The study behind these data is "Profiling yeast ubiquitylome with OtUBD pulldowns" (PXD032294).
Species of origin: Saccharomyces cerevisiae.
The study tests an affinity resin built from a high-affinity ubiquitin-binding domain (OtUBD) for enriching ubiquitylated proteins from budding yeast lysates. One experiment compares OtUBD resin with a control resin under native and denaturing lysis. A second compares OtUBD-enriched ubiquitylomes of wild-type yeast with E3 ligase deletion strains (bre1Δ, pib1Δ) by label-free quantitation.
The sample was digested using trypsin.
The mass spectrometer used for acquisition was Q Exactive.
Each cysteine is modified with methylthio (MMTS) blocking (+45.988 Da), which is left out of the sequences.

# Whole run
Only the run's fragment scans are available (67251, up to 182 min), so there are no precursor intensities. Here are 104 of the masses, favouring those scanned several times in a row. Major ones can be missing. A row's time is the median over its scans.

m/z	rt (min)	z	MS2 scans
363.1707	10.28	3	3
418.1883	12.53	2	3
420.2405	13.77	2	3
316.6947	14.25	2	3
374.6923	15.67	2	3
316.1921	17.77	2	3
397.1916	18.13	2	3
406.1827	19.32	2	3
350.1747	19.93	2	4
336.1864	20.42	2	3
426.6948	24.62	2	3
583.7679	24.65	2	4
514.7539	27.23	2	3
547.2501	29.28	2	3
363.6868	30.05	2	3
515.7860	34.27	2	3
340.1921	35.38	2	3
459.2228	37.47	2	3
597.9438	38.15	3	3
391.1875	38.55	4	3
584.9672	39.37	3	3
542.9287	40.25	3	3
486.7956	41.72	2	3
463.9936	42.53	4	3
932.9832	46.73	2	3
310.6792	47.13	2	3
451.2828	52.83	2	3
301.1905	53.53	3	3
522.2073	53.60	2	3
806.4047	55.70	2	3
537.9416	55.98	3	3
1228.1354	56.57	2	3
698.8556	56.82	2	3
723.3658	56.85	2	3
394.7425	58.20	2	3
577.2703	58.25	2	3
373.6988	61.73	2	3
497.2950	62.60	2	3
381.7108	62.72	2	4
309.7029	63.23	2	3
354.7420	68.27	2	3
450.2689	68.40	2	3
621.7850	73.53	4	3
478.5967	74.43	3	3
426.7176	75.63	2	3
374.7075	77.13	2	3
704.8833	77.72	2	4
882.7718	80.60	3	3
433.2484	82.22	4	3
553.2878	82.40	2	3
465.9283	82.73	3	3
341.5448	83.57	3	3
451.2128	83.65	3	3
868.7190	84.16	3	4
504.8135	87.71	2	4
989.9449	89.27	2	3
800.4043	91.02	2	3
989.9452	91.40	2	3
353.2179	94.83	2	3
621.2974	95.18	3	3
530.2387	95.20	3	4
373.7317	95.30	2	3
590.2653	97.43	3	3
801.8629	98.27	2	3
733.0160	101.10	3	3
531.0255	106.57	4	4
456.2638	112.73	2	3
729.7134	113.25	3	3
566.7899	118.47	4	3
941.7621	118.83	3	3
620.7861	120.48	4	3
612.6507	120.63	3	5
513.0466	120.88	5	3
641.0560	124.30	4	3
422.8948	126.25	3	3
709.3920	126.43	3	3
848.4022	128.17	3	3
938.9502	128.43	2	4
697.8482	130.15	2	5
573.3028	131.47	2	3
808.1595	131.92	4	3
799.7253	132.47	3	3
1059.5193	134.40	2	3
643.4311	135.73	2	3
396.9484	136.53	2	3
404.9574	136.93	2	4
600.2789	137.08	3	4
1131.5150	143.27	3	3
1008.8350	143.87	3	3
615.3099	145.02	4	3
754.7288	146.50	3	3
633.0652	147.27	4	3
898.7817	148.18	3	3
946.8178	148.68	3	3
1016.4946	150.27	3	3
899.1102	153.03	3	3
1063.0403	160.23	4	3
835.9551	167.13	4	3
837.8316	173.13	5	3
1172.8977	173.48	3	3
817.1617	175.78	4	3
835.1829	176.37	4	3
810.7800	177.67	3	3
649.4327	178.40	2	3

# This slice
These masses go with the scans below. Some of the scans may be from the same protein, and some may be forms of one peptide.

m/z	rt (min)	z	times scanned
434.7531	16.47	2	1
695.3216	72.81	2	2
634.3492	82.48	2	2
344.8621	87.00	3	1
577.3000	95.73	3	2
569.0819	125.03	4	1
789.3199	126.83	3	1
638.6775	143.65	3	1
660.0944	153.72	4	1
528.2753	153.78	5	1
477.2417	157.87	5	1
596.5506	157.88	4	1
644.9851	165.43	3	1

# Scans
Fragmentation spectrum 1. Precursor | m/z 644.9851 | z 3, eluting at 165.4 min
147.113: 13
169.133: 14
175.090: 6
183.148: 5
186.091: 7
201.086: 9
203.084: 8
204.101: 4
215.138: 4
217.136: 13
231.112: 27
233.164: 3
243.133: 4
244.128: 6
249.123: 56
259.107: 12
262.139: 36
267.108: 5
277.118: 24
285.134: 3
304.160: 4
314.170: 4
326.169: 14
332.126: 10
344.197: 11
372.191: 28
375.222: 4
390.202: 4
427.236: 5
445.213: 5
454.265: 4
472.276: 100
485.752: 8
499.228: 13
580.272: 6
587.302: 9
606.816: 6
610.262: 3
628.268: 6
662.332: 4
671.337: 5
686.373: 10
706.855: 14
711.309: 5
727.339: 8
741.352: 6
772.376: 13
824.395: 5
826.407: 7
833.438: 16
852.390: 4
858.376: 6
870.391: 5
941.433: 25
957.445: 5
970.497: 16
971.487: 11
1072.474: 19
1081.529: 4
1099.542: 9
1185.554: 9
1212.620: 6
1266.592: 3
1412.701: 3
Proposed sequence: EFLMAEIEHFVDPLDK, probability 99%
Source protein: Glycine--tRNA ligase 1, mitochondrial (GRS1, P38088)
Annotation: 147.113 [y1]; 175.090 [int. MA-CO]; 201.086 [int. AE]; 203.084 [int. MA]; 215.138 [int. EI-CO]; 243.133 [int. EI]; 244.128 [y2-H2O]; 249.123 [a2]; 259.107 [b2-H2O]; 262.139 [y2]; 267.108 [int. EH]; 277.118 [b2]; 285.134 [int. HF]; 314.170 [int. AEI]; 326.169 [int. DPL]; 332.126 [int. MAE]; 372.191 [b3-H2O]; 375.222 [y3]; 390.202 [b3]; 445.213 [int. LMAE]; 454.265 [y4-H2O]; 472.276 [y4]; 485.752 [y8(2+)]; 499.228 [int. HFVD]; 587.302 [y5]; 606.816 [y10(2+)]; 662.332 [y11-H2O(2+)]; 671.337 [y11(2+)]; 686.373 [y6]; 706.855 [y12(2+)]; 772.376 [y13(2+)]; 833.438 [y7]; 970.497 [y8]; 1081.529 [y9-H2O]; 1099.542 [y9]; 1212.620 [y10]; 1412.701 [y12]

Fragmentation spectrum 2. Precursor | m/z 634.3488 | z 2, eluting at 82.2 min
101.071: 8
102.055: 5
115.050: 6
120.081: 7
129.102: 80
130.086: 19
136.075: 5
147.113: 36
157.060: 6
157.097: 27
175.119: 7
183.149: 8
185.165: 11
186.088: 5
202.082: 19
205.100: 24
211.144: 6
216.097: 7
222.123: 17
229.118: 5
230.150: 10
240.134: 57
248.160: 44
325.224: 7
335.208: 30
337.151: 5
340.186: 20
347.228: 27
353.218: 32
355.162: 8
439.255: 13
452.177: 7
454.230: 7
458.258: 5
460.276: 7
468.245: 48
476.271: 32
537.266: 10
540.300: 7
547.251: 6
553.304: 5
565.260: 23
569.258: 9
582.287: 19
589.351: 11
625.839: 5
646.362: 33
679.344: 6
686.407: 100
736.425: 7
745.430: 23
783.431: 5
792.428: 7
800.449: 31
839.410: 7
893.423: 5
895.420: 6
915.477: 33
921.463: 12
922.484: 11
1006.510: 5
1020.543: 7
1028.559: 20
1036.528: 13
Proposed sequence: [Gln->pyro-Glu]-QKLDNPIEVTK, probability 99%
Source protein: Glycine--tRNA ligase 1, mitochondrial (GRS1, P38088)
Annotation: 101.071 [imm Q]; 102.055 [imm E]; 129.102 [y1-H2O]; 130.086 [y1-NH3]; 147.113 [y1]; 183.149 [int. PI-CO]; 211.144 [int. PI]; 222.123 [b2-H2O]; 229.118 [int. LD]; 230.150 [y2-H2O]; 240.134 [b2]; 248.160 [y2]; 325.224 [a3]; 335.208 [b3-H2O]; 340.186 [int. PIE]; 347.228 [y3]; 353.218 [b3]; 439.255 [int. PIEV]; 454.230 [int. NPIE]; 458.258 [y4-H2O]; 468.245 [b4]; 476.271 [y4]; 540.300 [int. PIEVT]; 565.260 [b5-NH3]; 582.287 [b5]; 589.351 [y5]; 625.839 [prec-NH3(2+)]; 679.344 [b6]; 686.407 [y6]; 783.431 [y7-NH3]; 792.428 [b7]; 800.449 [y7]; 915.477 [y8]; 921.463 [b8]; 1020.543 [b9]; 1028.559 [y9]
Another precursor seems to contribute: TMNGEYIALEK/2 at m/z 634.81, with 460.276 [y4]; 736.425 [y6]; 922.484 [y8]; 1036.528 [y9]

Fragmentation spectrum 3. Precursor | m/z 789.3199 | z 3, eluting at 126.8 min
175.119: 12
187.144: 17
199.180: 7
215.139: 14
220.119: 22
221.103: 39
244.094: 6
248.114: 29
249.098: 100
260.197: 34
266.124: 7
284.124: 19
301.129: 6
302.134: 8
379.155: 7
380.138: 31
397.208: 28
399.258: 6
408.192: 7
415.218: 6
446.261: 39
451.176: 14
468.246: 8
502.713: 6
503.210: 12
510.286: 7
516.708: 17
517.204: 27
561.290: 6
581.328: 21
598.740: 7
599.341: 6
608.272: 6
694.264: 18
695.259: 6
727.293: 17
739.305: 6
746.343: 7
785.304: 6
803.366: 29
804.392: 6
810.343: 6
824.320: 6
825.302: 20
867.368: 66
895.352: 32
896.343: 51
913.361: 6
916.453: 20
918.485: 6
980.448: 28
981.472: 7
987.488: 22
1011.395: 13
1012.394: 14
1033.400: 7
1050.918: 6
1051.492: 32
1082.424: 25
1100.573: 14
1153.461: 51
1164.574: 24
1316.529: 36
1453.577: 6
Proposed sequence: QHMANEMAHYAADCWDGELK, probability 90%
Source protein: Glycine--tRNA ligase 1, mitochondrial (GRS1, P38088)
Annotation: 244.094 [int. NE]; 248.114 [b2-H2O]; 249.098 [b2-NH3]; 260.197 [y2]; 266.124 [b2]; 301.129 [int. HY]; 379.155 [b3-H2O]; 380.138 [b3-NH3]; 446.261 [y4]; 451.176 [b4-NH3]; 503.210 [int. MAHY]; 516.708 [b9-H2O(2+)]; 517.204 [b9-NH3(2+)]; 561.290 [y5]; 598.740 [b10-NH3(2+)]; 694.264 [b6-NH3]; 727.293 [y12(2+)]; 824.320 [b7-H2O]; 825.302 [b7-NH3]; 895.352 [b8-H2O]; 896.343 [b8-NH3]; 913.361 [b8]; 1011.395 [y8]; 1012.394 [y8+i]; 1033.400 [b9-NH3]; 1050.918 [y18(2+)]; 1082.424 [y9]; 1153.461 [y10]; 1316.529 [y11]; 1453.577 [y12]

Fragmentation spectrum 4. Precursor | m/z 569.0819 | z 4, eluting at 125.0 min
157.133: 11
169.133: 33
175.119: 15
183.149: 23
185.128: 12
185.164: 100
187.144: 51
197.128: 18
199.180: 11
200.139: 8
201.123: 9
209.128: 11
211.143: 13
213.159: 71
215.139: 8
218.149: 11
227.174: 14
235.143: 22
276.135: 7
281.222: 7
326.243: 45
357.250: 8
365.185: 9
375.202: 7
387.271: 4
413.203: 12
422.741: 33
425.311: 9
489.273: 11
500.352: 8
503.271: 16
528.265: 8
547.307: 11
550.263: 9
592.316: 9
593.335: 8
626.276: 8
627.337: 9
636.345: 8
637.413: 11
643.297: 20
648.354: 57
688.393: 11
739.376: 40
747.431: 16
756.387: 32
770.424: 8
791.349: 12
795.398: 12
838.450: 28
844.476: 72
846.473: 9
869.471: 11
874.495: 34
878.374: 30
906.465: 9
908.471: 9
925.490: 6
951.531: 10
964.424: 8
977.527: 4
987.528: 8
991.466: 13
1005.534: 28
Proposed sequence: VLLVPLSN[Deamidated]HKDLVPVTTEVAK, probability 70%
Source protein: Glycine--tRNA ligase 1, mitochondrial (GRS1, P38088), if the peptide is right
Annotation: 185.164 [a2]; 200.139 [y2-H2O]; 201.123 [y2-NH3]; 213.159 [b2]; 218.149 [y2]; 326.243 [b3]; 413.203 [int. PLSN[Deamidated]]; 422.741 [y8(2+)]; 425.311 [b4]; 528.265 [int. PVTTE]; 547.307 [y5]; 550.263 [int. PLSN[Deamidated]H]; 627.337 [int. PVTTEV]; 648.354 [y6]; 844.476 [y8]

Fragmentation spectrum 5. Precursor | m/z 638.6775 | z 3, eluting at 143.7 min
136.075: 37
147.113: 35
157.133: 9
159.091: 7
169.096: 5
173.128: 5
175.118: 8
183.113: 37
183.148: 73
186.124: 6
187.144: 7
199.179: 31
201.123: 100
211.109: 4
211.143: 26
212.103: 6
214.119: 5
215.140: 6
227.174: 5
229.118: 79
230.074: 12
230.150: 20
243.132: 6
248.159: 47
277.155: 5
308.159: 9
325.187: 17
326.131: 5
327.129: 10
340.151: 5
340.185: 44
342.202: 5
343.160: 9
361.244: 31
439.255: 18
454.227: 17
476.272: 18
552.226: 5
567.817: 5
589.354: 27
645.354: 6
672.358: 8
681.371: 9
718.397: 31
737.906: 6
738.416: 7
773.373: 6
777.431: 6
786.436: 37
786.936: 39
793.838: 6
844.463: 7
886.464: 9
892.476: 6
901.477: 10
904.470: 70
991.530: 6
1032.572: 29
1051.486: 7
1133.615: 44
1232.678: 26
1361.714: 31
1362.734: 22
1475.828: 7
Proposed sequence: LDNPIEVTKWEIDLTK, probability 99%
Source protein: Glycine--tRNA ligase 1, mitochondrial (GRS1, P38088)
Annotation: 147.113 [y1]; 159.091 [imm W]; 183.148 [int. PI-CO]; 187.144 [int. LT-CO]; 201.123 [a2]; 211.109 [b2-H2O]; 211.143 [int. PI]; 212.103 [int. NP]; 215.140 [int. LT]; 229.118 [b2]; 230.074 [int. DN]; 230.150 [y2-H2O]; 243.132 [int. IE]; 248.159 [y2]; 325.187 [int. NPI]; 326.131 [b3-NH3]; 327.129 [int. DNP]; 340.185 [int. PIE]; 342.202 [int. IEV]; 343.160 [b3]; 361.244 [y3]; 439.255 [int. PIEV]; 454.227 [int. NPIE]; 476.272 [y4]; 589.354 [y5]; 672.358 [y11-H2O(2+)]; 681.371 [y11(2+)]; 718.397 [y6]; 737.906 [y12(2+)]; 777.431 [y13-H2O(2+)]; 786.436 [y13(2+)]; 786.936 [y13(2+)+i]; 886.464 [y7-H2O]; 904.470 [y7]; 1032.572 [y8]; 1133.615 [y9]; 1232.678 [y10]; 1361.714 [y11]

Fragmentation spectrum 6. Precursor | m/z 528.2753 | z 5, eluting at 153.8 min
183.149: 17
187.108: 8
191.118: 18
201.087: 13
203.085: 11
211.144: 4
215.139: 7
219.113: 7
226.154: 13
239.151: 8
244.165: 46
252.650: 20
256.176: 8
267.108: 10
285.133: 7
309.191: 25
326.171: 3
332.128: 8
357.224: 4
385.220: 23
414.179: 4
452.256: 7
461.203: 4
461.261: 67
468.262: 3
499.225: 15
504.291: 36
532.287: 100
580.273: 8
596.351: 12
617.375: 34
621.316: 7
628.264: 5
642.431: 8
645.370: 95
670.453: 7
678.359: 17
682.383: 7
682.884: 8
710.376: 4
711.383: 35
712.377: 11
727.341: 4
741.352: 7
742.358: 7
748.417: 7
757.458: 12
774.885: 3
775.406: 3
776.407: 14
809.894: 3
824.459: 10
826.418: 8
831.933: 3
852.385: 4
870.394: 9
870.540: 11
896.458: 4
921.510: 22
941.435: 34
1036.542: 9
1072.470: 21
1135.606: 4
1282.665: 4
Proposed sequence: VREFLMAEIEHFVDPLDKSHPK, probability 99%
Source protein: Glycine--tRNA ligase 1, mitochondrial (GRS1, P38088)
Annotation: 183.149 [int. PL-CO]; 191.118 [y3(2+)]; 201.087 [int. AE]; 203.085 [int. MA]; 211.144 [int. PL]; 226.154 [y2-H2O]; 239.151 [b2-NH3]; 244.165 [y2]; 256.176 [b2]; 267.108 [int. EH]; 285.133 [int. HF]; 326.171 [int. DPL]; 332.128 [int. MAE]; 357.224 [a3]; 385.220 [b3]; 414.179 [int. EHF]; 452.256 [y8-H2O(2+)]; 461.261 [y8(2+)]; 468.262 [y4]; 499.225 [int. HFVD]; 504.291 [a4]; 532.287 [b4]; 596.351 [y5]; 617.375 [a5]; 621.316 [y16(3+)]; 645.370 [b5]; 678.359 [int. PLDKSH]; 710.376 [y12(2+)]; 711.383 [y6]; 748.417 [a6]; 774.885 [y13(2+)]; 776.407 [b6]; 824.459 [y7]; 921.510 [y8]; 1036.542 [y9]; 1135.606 [y10]; 1282.665 [y11]

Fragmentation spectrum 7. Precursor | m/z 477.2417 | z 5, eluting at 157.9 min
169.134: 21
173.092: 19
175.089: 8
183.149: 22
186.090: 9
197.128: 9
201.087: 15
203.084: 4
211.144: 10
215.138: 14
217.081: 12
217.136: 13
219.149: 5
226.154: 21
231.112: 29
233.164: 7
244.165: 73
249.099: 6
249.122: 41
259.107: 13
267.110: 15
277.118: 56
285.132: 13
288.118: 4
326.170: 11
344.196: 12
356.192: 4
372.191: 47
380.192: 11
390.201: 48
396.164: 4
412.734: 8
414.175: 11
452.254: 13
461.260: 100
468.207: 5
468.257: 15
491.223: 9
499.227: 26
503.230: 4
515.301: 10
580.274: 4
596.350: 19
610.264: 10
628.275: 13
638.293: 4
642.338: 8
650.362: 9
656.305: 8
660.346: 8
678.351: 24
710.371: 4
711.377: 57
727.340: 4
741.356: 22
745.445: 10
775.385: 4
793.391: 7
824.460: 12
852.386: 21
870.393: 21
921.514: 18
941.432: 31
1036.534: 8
Against scan 6, this peptide measures about 255.17 Da lighter. Recurring here: that scan's y4, y5, y6, y7, y8, y8(2+), y9 and y12(2+). Shifted by that mass: scan 6's b4 to 277.118 (b2 here), b5 to 390.201 (b3 here).
Proposed sequence: EFLMAEIEHFVDPLDKSHPK, probability 99%
Source protein: Glycine--tRNA ligase 1, mitochondrial (GRS1, P38088)
Annotation: 173.092 [int. AE-CO]; 175.089 [int. MA-CO]; 183.149 [int. PL-CO]; 201.087 [int. AE]; 203.084 [int. MA]; 211.144 [int. PL]; 226.154 [y2-H2O]; 244.165 [y2]; 249.099 [int. EH-H2O]; 249.122 [a2]; 259.107 [b2-H2O]; 267.110 [int. EH]; 277.118 [b2]; 285.132 [int. HF]; 326.170 [int. DPL]; 356.192 [y6(2+)]; 372.191 [b3-H2O]; 380.192 [int. IEH]; 390.201 [b3]; 396.164 [int. EHF-H2O]; 412.734 [y7(2+)]; 414.175 [int. EHF]; 452.254 [y8-H2O(2+)]; 461.260 [y8(2+)]; 468.257 [y4]; 499.227 [int. HFVD]; 503.230 [b4-H2O]; 596.350 [y5]; 678.351 [int. PLDKSH]; 710.371 [y12(2+)]; 711.377 [y6]; 824.460 [y7]; 921.514 [y8]; 1036.534 [y9]

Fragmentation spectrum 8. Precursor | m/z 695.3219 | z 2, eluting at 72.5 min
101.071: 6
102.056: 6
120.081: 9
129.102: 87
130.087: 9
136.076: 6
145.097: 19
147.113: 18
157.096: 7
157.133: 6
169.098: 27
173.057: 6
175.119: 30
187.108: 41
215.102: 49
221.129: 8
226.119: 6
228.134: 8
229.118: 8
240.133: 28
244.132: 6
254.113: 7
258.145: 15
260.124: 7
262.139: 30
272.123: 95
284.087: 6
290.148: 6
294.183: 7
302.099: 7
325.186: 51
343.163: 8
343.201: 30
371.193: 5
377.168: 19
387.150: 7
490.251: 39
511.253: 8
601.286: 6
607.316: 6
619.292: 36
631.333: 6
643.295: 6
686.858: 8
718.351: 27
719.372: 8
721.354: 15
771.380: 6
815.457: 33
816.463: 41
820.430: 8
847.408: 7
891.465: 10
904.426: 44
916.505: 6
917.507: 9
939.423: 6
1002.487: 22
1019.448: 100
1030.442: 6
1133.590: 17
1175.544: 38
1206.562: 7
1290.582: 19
Proposed sequence: VDGVDGEVELDDK, probability 99%
Source protein: Glycine--tRNA ligase 1, mitochondrial (GRS1, P38088)
Annotation: 102.056 [imm E]; 129.102 [y1-H2O]; 130.087 [y1-NH3]; 147.113 [y1]; 157.096 [int. GV]; 173.057 [int. DG]; 187.108 [a2]; 215.102 [b2]; 229.118 [int. EV]; 244.132 [a3]; 254.113 [b3-H2O]; 262.139 [y2]; 272.123 [b3]; 284.087 [int. DGE-H2O]; 302.099 [int. DGE]; 343.201 [a4]; 371.193 [b4]; 377.168 [y3]; 387.150 [int. DGVD]; 490.251 [y4]; 601.286 [y5-H2O]; 619.292 [y5]; 718.351 [y6]; 847.408 [y7]; 904.426 [y8]; 1019.448 [y9]; 1175.544 [y11]; 1290.582 [y12]

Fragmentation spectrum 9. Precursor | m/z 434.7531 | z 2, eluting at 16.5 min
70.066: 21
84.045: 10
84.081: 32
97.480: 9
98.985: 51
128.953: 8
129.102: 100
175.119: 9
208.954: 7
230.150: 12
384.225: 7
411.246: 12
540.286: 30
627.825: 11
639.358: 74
Proposed sequence: TKVEHVR, probability 99%
Source protein: Glycine--tRNA ligase 1, mitochondrial (GRS1, P38088)
Annotation: 84.045 [imm E-H2O]; 84.081 [imm K-NH3]; 175.119 [y1]; 230.150 [b2]; 384.225 [y6(2+)]; 411.246 [y3]; 540.286 [y4]; 639.358 [y5]

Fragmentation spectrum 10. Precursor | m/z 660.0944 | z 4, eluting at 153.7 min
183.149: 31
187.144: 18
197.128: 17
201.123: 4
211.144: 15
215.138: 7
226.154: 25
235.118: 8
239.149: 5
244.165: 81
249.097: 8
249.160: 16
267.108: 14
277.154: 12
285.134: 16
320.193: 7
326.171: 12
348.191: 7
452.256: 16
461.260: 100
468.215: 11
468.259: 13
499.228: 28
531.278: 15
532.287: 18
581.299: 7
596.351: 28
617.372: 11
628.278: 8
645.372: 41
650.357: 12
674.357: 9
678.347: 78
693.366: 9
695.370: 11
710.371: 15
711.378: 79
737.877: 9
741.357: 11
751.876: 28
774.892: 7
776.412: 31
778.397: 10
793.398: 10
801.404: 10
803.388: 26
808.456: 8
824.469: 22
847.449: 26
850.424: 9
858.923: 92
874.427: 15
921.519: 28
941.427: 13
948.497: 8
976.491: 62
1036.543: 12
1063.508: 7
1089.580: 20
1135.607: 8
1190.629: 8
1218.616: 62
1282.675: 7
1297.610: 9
The same neutral mass as scan 6, at another charge and at about the same time. The peaks in common include scan 6's y7, y8, y8(2+), y9, y10, y11, y12(2+) and y13(2+).
Proposed sequence: VREFLMAEIEHFVDPLDKSHPK, probability 99%
Source protein: Glycine--tRNA ligase 1, mitochondrial (GRS1, P38088)
Annotation: 183.149 [int. PL-CO]; 211.144 [int. PL]; 226.154 [y2-H2O]; 235.118 [int. HP]; 239.149 [b2-NH3]; 244.165 [y2]; 249.097 [int. EH-H2O]; 267.108 [int. EH]; 285.134 [int. HF]; 326.171 [int. DPL]; 452.256 [y8-H2O(2+)]; 461.260 [y8(2+)]; 468.259 [y4]; 499.228 [int. HFVD]; 532.287 [b4]; 596.351 [y5]; 617.372 [a5]; 645.372 [b5]; 678.347 [b11(2+)]; 693.366 [y6-H2O]; 710.371 [y12(2+)]; 711.378 [y6]; 751.876 [b12(2+)]; 774.892 [y13(2+)]; 776.412 [b6]; 801.404 [b13(2+)]; 824.469 [y7]; 847.449 [b7]; 858.923 [b14(2+)]; 921.519 [y8]; 948.497 [a8]; 976.491 [b8]; 1036.543 [y9]; 1089.580 [b9]; 1135.607 [y10]; 1190.629 [a10]; 1218.616 [b10]; 1282.675 [y11]

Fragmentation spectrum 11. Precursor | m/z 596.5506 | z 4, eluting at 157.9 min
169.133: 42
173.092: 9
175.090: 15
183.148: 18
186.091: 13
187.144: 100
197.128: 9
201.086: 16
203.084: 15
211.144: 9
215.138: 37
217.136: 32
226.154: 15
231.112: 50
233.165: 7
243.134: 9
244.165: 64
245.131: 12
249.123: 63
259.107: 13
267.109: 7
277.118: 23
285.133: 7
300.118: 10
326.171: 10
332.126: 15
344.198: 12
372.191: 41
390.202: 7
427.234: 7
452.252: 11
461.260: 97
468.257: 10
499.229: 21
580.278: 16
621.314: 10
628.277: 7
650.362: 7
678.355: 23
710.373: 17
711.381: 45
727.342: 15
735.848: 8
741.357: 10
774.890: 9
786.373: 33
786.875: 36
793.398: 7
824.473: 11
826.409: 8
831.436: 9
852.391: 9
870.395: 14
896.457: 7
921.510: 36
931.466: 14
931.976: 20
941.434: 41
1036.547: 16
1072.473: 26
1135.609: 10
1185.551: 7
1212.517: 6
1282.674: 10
Proposed sequence: EFLMAEIEHFVDPLDKSHPK selected as M+1, probability 99%
Source protein: Glycine--tRNA ligase 1, mitochondrial (GRS1, P38088)
Annotation: 226.154 [y2-H2O]; 244.165 [y2]; 249.123 [a2]; 259.107 [b2-H2O]; 277.118 [b2]; 326.171 [int. DPL]; 332.126 [int. MAE]; 372.191 [b3-H2O]; 390.202 [b3]; 452.252 [y8-H2O(2+)]; 461.260 [y8(2+)]; 468.257 [y4]; 499.229 [int. HFVD]; 621.314 [y16(3+)]; 678.355 [int. PLDKSH]; 710.373 [y12(2+)]; 711.381 [y6]; 774.890 [y13(2+)]; 824.473 [y7]; 831.436 [y14(2+)]; 921.510 [y8]; 931.466 [y16(2+)]; 931.976 [y16(2+)+i]; 1036.547 [y9]; 1135.609 [y10]; 1282.674 [y11]

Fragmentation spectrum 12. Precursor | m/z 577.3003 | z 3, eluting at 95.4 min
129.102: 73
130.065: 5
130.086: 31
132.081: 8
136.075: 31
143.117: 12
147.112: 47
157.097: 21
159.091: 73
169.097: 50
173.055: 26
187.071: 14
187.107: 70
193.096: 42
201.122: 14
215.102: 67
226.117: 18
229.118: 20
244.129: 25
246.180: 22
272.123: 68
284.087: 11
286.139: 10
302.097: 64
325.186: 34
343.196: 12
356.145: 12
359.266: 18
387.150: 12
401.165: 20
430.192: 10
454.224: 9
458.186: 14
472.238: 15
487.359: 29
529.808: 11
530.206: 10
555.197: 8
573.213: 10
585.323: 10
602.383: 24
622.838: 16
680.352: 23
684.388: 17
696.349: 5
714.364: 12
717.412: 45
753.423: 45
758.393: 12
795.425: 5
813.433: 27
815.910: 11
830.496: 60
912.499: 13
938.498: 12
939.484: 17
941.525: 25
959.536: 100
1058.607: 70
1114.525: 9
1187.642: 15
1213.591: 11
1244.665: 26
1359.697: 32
Relative to scan 8, the neutral mass is about 340.25 Da heavier. Recurring here: scan 8's b2, b3 and y1. Moved by the same mass: scan 8's y2 to 602.383 (y5 here), y3 to 717.412 (y6 here), y4 to 830.496 (y7 here), y5 to 959.536 (y8 here), y6 to 1058.607 (y9 here).
Proposed sequence: VDGVDGEVELDDKLVK, probability 99%
Source protein: Glycine--tRNA ligase 1, mitochondrial (GRS1, P38088)
Annotation: 129.102 [y1-H2O]; 130.086 [y1-NH3]; 147.112 [y1]; 157.097 [int. GV]; 173.055 [int. DG]; 187.071 [int. GE]; 187.107 [a2]; 201.122 [int. EV-CO]; 215.102 [b2]; 229.118 [int. EV]; 244.129 [a3]; 246.180 [y2]; 272.123 [b3]; 284.087 [int. DGE-H2O]; 286.139 [int. GEV]; 302.097 [int. DGE]; 359.266 [y3]; 387.150 [int. DGVD]; 401.165 [int. VDGE]; 472.238 [int. LDDK]; 487.359 [y4]; 529.808 [y9(2+)]; 585.323 [y10-H2O(2+)]; 602.383 [y5]; 622.838 [y11(2+)]; 680.352 [y12(2+)]; 717.412 [y6]; 758.393 [y14(2+)]; 815.910 [y15(2+)]; 830.496 [y7]; 941.525 [y8-H2O]; 959.536 [y8]; 1058.607 [y9]; 1187.642 [y10]; 1244.665 [y11]; 1359.697 [y12]

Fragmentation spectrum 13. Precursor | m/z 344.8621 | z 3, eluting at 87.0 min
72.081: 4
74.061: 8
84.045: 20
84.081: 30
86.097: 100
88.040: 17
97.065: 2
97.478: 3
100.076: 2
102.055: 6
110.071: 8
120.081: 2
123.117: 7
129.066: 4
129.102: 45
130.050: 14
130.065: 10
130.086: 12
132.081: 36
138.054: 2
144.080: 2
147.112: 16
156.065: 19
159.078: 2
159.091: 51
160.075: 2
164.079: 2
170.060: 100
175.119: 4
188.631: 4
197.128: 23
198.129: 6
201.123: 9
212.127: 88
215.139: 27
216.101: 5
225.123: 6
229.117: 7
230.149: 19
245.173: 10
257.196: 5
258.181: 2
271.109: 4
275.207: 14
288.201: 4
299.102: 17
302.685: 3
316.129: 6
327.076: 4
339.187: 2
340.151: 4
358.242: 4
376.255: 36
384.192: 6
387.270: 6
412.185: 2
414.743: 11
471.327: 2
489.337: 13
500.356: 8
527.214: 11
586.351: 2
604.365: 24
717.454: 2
Proposed sequence: WEIDLTKK, probability 99%
Source protein: Glycine--tRNA ligase 1, mitochondrial (GRS1, P38088)
Annotation: 74.061 [y1(2+)]; 84.045 [imm E-H2O]; 84.081 [imm K-NH3]; 86.097 [imm L/I]; 88.040 [imm D]; 102.055 [imm E]; 129.102 [y1-H2O]; 130.086 [y1-NH3]; 147.112 [y1]; 159.091 [imm W]; 188.631 [y3(2+)]; 245.173 [y4(2+)]; 257.196 [y2-H2O]; 258.181 [y2-NH3]; 275.207 [y2]; 302.685 [y5(2+)]; 316.129 [b2]; 339.187 [prec-NH3(3+)]; 358.242 [y3-H2O]; 376.255 [y3]; 414.743 [y7-H2O(2+)]; 471.327 [y4-H2O]; 489.337 [y4]; 586.351 [y5-H2O]; 604.365 [y5]; 717.454 [y6]

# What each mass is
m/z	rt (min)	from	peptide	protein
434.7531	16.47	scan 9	TKVEHVR	GRS1
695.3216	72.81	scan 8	VDGVDGEVELDDK	GRS1
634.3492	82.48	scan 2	[Gln->pyro-Glu]-QKLDNPIEVTK	GRS1
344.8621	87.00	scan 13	WEIDLTKK	GRS1
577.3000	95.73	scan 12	VDGVDGEVELDDKLVK	GRS1
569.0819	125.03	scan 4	VLLVPLSN[Deamidated]HKDLVPVTTEVAK (uncertain)	GRS1, if the peptide is right
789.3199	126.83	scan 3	QHMANEMAHYAADCWDGELK	GRS1
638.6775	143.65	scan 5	LDNPIEVTKWEIDLTK	GRS1
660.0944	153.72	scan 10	VREFLMAEIEHFVDPLDKSHPK	GRS1
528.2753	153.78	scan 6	VREFLMAEIEHFVDPLDKSHPK	GRS1
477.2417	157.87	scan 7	EFLMAEIEHFVDPLDKSHPK	GRS1
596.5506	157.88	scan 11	EFLMAEIEHFVDPLDKSHPK selected as M+1	GRS1
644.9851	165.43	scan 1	EFLMAEIEHFVDPLDK	GRS1

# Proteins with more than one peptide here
- Scans 1, 2, 3, 5, 6, 7, 8, 9, 10, 11, 12 and 13: 10 peptides of Glycine--tRNA ligase 1, mitochondrial (GRS1, P38088). These scans cover residues 295-316, 384-403, 437-455, 497-512 and 517-523 of its 690 residues. Scan 4 may belong here too.